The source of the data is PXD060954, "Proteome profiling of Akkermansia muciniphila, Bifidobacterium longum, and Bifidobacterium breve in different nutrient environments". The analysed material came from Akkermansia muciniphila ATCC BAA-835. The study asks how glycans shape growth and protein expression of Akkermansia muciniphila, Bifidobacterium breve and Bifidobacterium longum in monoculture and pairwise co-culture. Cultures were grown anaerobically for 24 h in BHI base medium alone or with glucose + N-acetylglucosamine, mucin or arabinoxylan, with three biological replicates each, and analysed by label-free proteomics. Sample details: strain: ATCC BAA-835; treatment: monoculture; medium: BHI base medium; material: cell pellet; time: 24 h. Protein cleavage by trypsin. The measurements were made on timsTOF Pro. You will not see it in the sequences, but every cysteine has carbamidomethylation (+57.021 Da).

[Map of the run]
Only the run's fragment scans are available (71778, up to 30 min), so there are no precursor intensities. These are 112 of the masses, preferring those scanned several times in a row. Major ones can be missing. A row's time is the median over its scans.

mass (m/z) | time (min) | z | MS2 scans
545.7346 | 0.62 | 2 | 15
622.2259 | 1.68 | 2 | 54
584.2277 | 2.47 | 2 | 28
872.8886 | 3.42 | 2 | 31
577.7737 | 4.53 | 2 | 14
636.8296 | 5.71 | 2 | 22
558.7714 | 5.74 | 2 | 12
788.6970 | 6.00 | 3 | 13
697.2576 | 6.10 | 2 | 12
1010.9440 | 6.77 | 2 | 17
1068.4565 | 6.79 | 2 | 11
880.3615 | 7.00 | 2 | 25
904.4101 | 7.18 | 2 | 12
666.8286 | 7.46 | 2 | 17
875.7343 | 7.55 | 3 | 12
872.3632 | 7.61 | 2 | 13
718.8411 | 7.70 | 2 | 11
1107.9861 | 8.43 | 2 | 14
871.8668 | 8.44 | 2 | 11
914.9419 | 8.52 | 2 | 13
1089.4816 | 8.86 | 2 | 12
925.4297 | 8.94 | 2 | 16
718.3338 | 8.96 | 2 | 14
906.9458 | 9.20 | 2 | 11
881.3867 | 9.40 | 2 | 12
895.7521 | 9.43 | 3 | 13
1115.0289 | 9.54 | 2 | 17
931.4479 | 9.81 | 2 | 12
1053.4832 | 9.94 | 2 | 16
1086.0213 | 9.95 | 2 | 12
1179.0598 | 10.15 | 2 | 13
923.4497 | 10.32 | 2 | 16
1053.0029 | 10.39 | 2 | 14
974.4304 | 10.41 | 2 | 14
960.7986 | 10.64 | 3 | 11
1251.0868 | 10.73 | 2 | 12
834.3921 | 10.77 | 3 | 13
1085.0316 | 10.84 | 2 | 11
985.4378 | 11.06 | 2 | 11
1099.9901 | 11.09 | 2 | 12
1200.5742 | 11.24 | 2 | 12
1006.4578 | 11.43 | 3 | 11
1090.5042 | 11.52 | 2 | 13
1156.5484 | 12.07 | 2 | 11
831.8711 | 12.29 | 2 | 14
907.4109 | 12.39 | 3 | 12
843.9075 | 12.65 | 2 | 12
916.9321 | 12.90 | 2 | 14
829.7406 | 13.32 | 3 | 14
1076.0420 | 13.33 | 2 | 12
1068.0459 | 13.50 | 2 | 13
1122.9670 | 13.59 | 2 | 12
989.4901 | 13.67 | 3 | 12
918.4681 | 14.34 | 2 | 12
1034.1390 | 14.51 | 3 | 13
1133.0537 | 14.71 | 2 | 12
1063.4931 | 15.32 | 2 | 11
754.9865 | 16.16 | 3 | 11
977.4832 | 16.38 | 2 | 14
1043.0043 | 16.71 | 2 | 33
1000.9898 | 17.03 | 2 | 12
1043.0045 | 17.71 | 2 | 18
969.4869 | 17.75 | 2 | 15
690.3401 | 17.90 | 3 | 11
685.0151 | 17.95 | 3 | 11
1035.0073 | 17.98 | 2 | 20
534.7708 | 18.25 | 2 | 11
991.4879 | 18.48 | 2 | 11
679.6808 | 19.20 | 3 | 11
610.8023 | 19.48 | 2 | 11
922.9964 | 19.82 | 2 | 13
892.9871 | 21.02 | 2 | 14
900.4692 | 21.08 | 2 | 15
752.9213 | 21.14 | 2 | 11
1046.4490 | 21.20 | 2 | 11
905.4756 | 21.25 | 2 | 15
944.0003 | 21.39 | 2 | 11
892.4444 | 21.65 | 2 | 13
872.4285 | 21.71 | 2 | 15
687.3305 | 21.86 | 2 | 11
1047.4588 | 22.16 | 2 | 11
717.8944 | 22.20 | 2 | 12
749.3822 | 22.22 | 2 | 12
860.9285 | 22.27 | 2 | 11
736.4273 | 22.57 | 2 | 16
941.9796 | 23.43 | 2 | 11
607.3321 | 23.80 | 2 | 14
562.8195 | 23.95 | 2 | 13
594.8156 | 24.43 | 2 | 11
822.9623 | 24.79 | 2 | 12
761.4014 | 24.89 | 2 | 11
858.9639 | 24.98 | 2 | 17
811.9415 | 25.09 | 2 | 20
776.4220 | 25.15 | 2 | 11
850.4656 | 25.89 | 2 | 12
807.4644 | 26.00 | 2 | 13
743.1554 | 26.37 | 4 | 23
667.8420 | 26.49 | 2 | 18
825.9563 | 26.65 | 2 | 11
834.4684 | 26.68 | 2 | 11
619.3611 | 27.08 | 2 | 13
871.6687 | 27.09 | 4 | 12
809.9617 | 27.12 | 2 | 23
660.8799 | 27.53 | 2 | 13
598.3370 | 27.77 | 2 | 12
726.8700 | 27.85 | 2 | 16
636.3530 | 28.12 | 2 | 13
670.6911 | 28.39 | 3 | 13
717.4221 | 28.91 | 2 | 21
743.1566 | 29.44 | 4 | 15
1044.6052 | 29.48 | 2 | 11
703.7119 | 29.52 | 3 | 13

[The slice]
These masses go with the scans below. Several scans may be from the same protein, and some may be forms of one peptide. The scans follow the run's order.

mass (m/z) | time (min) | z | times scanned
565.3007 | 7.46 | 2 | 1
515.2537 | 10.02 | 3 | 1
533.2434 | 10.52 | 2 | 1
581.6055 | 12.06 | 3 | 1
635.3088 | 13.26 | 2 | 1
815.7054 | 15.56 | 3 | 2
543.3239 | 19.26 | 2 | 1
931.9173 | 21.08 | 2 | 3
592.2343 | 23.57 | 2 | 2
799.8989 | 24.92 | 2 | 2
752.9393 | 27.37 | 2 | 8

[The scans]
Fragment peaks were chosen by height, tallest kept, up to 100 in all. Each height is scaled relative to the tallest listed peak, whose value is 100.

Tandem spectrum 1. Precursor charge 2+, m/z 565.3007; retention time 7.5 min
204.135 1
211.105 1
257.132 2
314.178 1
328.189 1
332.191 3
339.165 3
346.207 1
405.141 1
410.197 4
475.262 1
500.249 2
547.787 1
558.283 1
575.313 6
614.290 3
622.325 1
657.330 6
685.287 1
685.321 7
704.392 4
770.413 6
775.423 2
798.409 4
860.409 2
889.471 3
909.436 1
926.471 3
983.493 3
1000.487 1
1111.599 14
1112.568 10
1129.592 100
Interpretation: LRDDNALQGK
Conf.: 0.90
Peak labels:
mz,ion
204.14,y2
332.19,y3
500.25,b4
614.29,b5
657.33,a6
685.32,b6
770.41,a7
798.41,b7
860.41,y8
909.44,b8-NH3
926.47,b8
983.49,b9
1129.59,parent

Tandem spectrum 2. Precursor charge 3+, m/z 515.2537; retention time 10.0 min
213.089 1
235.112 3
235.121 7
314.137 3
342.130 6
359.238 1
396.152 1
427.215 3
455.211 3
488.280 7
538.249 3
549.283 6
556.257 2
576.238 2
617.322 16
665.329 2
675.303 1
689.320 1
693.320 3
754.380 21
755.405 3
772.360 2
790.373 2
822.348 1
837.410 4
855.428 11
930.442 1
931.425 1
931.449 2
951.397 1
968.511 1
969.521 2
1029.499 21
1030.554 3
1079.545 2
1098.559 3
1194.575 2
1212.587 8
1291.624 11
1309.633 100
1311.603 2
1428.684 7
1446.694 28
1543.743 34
Interpretation: PHPDELTHEEALR
Conf.: 0.99
Peak labels:
mz,ion
235.12,b2
342.13,int(PDE)
359.24,y3
396.15,int(HEE)
455.21,b8-H2O++
488.28,y4
549.28,y9++
556.26,int(PDELT)
576.24,b5
617.32,y5
689.32,b6
693.32,int(PDELTH)
754.38,y6
772.36,b7-H2O
790.37,b7
837.41,y7-H2O
855.43,y7
968.51,y8
1079.55,y9-H2O
1194.58,y10-H2O
1212.59,y10
1291.62,y11-H2O
1309.63,y11
1428.68,y12-H2O
1446.69,y12
1543.74,parent

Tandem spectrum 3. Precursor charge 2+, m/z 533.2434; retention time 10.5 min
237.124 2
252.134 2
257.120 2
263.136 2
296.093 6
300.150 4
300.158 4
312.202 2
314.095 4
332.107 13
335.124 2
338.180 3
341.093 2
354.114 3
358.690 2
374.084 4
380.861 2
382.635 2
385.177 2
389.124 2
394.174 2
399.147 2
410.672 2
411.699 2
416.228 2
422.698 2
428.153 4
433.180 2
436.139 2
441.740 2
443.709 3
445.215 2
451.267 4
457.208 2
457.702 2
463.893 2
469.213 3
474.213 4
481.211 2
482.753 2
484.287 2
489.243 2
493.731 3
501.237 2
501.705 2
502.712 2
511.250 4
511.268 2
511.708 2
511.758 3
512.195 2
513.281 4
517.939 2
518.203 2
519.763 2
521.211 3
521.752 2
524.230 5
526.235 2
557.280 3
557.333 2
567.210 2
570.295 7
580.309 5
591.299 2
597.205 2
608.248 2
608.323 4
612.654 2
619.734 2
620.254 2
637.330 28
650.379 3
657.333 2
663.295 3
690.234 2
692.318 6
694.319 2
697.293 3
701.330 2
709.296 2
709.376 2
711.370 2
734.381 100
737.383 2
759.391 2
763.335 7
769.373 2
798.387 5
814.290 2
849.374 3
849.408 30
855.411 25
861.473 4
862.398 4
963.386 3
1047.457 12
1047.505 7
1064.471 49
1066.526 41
Interpretation: TDDPGEIYR
Conf.: 0.99
Peak labels:
mz,ion
314.10,b3-H2O
332.11,b3
338.18,y2
358.69,y6-H2O++
451.27,y3
474.21,y8-NH3++
580.31,y4
637.33,y5
734.38,y6
849.41,y7

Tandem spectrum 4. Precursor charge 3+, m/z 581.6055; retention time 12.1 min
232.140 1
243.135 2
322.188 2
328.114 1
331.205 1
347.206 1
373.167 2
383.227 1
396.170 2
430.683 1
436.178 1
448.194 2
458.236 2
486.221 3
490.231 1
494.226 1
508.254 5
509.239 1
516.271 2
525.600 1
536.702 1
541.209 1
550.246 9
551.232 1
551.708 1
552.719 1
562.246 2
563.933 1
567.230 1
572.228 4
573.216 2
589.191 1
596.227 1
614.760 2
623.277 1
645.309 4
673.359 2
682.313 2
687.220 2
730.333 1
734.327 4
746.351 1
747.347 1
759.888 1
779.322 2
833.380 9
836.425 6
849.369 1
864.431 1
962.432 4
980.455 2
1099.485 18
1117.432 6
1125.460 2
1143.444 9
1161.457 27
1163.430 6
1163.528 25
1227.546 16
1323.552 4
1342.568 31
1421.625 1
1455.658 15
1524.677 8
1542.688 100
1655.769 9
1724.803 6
Interpretation: SLSLDGAHESTHDAFR
Conf.: 0.99
Peak labels:
mz,ion
322.19,y2
383.23,b4-H2O
490.23,y4-H2O
508.25,y4
516.27,b5
550.25,y9++
645.31,y5
746.35,y6
833.38,y7
962.43,y8
1099.49,y9
1227.55,y11
1342.57,y12
1421.63,b14
1455.66,y13
1524.68,y14-H2O
1542.69,y14
1655.77,y15

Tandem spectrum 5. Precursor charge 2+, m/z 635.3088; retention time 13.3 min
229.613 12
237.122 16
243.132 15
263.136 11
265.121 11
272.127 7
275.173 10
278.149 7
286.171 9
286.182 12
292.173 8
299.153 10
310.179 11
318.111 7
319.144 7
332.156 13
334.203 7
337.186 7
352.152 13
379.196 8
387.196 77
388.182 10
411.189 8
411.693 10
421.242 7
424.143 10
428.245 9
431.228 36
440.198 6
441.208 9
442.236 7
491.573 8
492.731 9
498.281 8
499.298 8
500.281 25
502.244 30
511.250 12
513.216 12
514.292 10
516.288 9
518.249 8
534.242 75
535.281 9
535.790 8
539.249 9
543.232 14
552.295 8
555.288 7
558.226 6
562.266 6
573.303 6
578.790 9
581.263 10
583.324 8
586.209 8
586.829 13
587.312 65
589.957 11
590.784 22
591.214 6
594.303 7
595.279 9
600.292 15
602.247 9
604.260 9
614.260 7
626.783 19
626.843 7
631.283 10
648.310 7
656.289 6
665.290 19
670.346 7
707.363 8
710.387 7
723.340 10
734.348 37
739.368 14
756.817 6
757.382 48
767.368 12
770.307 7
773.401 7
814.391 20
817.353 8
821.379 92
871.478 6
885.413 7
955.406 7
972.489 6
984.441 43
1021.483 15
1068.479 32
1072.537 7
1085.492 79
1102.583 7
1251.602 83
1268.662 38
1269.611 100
Interpretation: unknown

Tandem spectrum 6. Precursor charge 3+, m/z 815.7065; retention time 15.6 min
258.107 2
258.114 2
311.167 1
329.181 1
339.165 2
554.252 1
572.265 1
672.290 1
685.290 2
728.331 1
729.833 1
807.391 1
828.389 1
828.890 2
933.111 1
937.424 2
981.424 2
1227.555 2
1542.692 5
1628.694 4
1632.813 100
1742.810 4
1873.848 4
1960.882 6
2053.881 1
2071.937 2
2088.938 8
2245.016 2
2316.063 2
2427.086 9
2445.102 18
Interpretation: EAGVQSMSLSLDGAHESTHDAFR
Conf.: 0.99
Peak labels:
mz,ion
258.11,b3
339.17,b4-H2O
554.25,b6-H2O
572.27,b6
685.29,b7-H2O
728.33,y13++
828.39,y15++
828.89,y15++ 13C
937.42,y17++
1227.56,y11
1542.69,y14
1742.81,y16
1873.85,y17
1960.88,y18
2088.94,y19
2245.02,y21
2316.06,y22
2445.10,parent

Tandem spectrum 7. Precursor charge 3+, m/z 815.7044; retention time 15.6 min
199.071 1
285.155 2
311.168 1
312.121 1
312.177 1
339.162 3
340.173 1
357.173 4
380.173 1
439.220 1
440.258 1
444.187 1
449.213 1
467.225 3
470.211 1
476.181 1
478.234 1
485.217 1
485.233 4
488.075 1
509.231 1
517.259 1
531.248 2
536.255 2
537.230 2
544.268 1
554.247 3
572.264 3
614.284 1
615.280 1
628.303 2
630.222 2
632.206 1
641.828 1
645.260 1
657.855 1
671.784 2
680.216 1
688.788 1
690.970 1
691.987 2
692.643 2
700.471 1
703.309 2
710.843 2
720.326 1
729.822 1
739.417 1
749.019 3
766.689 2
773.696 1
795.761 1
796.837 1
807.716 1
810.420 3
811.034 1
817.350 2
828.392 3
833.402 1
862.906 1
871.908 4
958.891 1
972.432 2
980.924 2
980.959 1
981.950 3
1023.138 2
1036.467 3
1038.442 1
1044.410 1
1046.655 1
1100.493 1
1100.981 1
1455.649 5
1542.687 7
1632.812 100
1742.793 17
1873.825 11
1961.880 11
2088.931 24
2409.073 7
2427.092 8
The same precursor as scan 6 and at about the same time. Shared peaks include that scan's b6, y14, y15++, y16, y17 and y19.
Interpretation: EAGVQSMSLSLDGAHESTHDAFR
Conf.: 0.90
Peak labels:
mz,ion
285.16,int(GVQ)
339.16,b4-H2O
357.17,b4
467.23,b5-H2O
485.23,b5
544.27,a6
554.25,b6-H2O
572.26,b6
614.28,y11++
671.78,y12++
703.31,b7
828.39,y15++
833.40,y7
862.91,y16-H2O++
871.91,y16++
972.43,b10-H2O
980.96,y18++
1036.47,y19-NH3++
1455.65,y13
1542.69,y14
1742.79,y16
1873.83,y17
2088.93,y19

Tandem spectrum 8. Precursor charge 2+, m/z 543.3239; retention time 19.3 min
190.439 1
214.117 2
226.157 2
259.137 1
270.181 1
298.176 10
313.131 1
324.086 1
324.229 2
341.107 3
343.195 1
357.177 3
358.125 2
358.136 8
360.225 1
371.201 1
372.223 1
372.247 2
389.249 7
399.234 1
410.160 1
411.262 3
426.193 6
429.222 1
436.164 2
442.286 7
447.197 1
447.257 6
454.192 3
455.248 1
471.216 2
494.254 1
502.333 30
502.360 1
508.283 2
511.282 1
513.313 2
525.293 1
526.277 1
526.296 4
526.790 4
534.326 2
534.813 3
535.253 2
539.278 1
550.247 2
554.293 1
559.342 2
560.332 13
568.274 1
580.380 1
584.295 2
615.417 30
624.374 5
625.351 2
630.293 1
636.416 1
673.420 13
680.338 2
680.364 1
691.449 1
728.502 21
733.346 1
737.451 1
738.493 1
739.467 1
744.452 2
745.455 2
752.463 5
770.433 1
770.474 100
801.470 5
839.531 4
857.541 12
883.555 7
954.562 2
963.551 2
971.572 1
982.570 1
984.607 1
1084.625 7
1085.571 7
Interpretation: NNELLLLTR
Conf.: 0.90
Peak labels:
mz,ion
259.14,y2-NH3
341.11,b3-NH3
357.18,int(NEL)
358.14,b3
372.22,y3-NH3
389.25,y3
454.19,b4-NH3
471.22,b4
502.33,y4
534.81,parent-NH3++
584.30,b5
615.42,y5
680.36,b6-NH3
728.50,y6
839.53,y7-H2O
857.54,y7
954.56,y8-NH3
971.57,y8
Further peaks fit a co-eluting peptide: TTLPILSNVK (2+, m/z 543.33): y3 360.23, y4 447.26, y6 673.42, y7 770.47, y8 883.56, y9 984.61

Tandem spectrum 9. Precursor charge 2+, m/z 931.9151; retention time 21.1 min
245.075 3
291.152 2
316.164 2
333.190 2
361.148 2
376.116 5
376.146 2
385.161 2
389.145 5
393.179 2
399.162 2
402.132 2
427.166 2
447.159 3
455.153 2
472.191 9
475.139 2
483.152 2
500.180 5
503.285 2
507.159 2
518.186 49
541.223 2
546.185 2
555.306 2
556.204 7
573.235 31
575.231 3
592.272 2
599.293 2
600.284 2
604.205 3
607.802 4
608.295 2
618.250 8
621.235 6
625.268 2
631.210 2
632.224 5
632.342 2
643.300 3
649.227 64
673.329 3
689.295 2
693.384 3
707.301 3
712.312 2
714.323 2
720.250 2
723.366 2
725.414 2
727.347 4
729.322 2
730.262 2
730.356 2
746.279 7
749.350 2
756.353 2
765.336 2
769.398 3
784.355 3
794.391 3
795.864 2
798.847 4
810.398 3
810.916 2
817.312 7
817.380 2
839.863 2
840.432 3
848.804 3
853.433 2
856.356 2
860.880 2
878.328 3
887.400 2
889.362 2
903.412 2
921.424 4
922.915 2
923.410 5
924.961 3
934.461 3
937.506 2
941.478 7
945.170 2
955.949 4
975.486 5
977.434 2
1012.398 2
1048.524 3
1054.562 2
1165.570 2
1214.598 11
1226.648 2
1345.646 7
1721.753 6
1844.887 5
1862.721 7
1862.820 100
Interpretation: AAMDEMPAAEDVEAVWK
Conf.: 0.99
Peak labels:
mz,ion
316.16,y2-NH3
333.19,y2
376.12,int(MDE)
389.15,b4
500.18,b5-H2O
503.29,y4
518.19,b5
599.29,y11-NH3++
607.80,y11++
621.24,a6
631.21,b6-H2O
632.34,y5
649.23,b6
673.33,y12++
729.32,y13-NH3++
746.28,b7
817.31,b8
860.88,y15++
887.40,y16-H2O++
922.92,parent-H2O++
923.41,parent-NH3++
975.49,y8
1214.60,y11
1345.65,y12
1862.82,parent

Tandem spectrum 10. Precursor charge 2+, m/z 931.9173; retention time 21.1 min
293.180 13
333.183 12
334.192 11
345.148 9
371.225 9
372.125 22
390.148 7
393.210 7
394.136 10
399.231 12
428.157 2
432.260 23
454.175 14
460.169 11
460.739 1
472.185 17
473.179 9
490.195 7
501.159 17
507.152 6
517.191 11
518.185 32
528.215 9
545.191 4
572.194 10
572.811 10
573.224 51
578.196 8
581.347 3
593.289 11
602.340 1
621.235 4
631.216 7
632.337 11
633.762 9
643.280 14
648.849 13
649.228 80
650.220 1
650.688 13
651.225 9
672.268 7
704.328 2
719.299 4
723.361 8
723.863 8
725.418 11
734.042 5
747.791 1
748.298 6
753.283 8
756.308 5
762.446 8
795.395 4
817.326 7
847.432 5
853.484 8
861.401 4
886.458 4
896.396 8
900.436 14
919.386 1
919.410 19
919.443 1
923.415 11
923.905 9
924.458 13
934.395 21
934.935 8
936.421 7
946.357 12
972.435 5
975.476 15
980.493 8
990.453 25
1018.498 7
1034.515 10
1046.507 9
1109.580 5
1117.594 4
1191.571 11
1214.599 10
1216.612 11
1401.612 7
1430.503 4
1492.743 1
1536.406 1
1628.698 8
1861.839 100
Same precursor as scan 9 and at about the same time. Recurring here: scan 9's b5, b6, b8, y5, y8 and y11.
Interpretation: AAMDEMPAAEDVEAVWK
Conf.: 0.90
Peak labels:
mz,ion
432.26,y3
490.20,a5
507.15,int(MDEM)
518.19,b5
621.24,a6
631.22,b6-H2O
632.34,y5
649.23,b6
817.33,b8
896.40,y16++
923.42,parent-NH3++
975.48,y8
1046.51,y9
1214.60,y11

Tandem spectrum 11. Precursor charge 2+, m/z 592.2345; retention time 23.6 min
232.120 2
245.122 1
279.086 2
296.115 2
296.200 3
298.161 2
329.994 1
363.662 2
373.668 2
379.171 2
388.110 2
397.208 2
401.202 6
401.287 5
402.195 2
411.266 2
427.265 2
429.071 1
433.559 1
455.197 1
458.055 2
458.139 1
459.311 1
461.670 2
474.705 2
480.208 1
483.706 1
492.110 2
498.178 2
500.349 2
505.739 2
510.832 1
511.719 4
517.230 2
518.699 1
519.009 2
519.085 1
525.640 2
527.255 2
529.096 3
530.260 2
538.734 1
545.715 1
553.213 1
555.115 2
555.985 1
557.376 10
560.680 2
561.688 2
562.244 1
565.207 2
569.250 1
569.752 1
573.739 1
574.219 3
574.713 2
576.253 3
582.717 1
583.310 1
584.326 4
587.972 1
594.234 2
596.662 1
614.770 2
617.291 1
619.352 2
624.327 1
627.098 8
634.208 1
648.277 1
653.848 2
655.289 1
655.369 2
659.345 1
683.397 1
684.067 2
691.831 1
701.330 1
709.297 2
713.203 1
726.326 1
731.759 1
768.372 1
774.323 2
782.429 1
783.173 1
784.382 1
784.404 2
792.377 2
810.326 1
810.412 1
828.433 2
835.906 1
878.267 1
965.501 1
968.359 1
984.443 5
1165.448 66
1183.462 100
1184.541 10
Interpretation: not identified

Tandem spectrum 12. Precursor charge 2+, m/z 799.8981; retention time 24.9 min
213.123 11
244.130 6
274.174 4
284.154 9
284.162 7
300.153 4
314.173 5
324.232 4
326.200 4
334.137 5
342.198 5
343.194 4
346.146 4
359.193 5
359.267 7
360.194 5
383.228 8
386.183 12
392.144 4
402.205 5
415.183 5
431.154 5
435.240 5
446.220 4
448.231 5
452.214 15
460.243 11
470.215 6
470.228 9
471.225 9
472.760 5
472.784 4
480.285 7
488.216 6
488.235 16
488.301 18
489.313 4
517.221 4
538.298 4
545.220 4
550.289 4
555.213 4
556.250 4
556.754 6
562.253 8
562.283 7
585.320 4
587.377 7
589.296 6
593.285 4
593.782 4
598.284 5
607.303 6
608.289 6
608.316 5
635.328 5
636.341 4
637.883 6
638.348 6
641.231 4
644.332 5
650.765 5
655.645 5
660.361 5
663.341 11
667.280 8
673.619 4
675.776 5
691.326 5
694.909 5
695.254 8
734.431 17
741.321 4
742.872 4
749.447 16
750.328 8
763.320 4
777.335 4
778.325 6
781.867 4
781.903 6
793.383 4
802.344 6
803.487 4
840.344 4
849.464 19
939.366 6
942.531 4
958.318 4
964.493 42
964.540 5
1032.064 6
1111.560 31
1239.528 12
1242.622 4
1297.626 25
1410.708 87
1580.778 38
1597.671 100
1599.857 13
Interpretation: STLGEFDDFVELVK
Conf.: 0.99
Peak labels:
mz,ion
274.17,a3
284.16,b3-H2O
300.15,int(LGE)
334.14,int(GEF)
342.20,int(VEL)
359.19,b4
359.27,y3
392.14,int(EFD)
470.23,b5-H2O
488.24,b5
488.30,y4
587.38,y5
734.43,y6
750.33,b7
849.46,y7
964.49,y8
1111.56,y9
1297.63,y11
1410.71,y12

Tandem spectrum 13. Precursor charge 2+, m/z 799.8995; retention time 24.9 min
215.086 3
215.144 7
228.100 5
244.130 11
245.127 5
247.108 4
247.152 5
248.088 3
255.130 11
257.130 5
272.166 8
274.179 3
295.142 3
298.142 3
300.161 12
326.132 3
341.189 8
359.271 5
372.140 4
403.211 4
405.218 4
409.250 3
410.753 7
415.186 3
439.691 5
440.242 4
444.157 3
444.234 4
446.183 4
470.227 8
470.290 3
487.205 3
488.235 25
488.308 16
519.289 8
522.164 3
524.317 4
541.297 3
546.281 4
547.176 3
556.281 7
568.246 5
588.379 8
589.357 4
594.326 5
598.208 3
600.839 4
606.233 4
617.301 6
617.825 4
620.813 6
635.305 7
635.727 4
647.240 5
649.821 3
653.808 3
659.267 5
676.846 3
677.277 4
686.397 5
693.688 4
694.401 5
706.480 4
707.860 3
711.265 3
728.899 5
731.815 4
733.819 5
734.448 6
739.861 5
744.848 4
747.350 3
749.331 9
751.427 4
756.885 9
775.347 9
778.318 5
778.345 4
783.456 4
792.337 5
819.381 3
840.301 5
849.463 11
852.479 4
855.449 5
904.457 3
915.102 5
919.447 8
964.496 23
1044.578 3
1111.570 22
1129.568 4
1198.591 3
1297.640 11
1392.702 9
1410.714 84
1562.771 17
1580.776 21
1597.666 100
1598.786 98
Same precursor as scan 12 and at about the same time. The peaks in common include scan 12's y3, y4, y6, y7, y8, y9, y11 and y12.
Interpretation: STLGEFDDFVELVK
Conf.: 0.99
Peak labels:
mz,ion
274.18,a3
341.19,b4-H2O
359.27,y3
470.23,b5-H2O
470.29,y4-H2O
488.24,b5
488.31,y4
556.28,y9++
617.30,b6-H2O
620.81,y10++
635.31,b6
734.45,y6
849.46,y7
964.50,y8
1111.57,y9
1297.64,y11
1392.70,y12-H2O
1410.71,y12
1598.79,parent

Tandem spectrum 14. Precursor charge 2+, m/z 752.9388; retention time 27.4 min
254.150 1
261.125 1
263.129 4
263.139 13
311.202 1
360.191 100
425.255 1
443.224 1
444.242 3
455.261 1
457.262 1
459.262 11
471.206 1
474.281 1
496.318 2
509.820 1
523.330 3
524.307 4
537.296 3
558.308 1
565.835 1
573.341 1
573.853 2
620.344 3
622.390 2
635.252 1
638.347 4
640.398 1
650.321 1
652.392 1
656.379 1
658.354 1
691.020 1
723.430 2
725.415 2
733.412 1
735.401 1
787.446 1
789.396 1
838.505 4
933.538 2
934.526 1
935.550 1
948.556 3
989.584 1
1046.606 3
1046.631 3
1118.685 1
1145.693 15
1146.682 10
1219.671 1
Interpretation: none found

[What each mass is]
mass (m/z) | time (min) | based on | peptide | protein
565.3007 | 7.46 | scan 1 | LRDDNALQGK | Radical SAM domain protein (B2UQ91)
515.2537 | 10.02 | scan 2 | PHPDELTHEEALR | Radical SAM domain protein (B2UQ91)
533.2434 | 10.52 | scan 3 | TDDPGEIYR | Radical SAM domain protein (B2UQ91)
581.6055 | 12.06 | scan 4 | SLSLDGAHESTHDAFR | Radical SAM domain protein (B2UQ91)
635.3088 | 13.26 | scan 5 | not assigned | -
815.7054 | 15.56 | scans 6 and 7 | EAGVQSMSLSLDGAHESTHDAFR | Radical SAM domain protein (B2UQ91)
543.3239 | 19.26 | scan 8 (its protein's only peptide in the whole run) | NNELLLLTR | ABC transporter permease (B2URA7) (rests on one peptide)
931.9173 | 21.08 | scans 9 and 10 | AAMDEMPAAEDVEAVWK | Radical SAM domain protein (B2UQ91)
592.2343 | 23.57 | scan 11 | not assigned | -
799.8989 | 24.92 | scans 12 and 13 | STLGEFDDFVELVK | Radical SAM domain protein (B2UQ91)
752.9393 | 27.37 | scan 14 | not assigned | -

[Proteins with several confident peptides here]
- Scans 1, 2, 3, 4, 6, 7, 9, 10, 12 and 13: 7 peptides of Radical SAM domain protein (Amuc_0792, B2UQ91). These scans cover residues 40-52, 112-134, 166-179, 197-213, 286-294 and 302-311 of its 353 residues.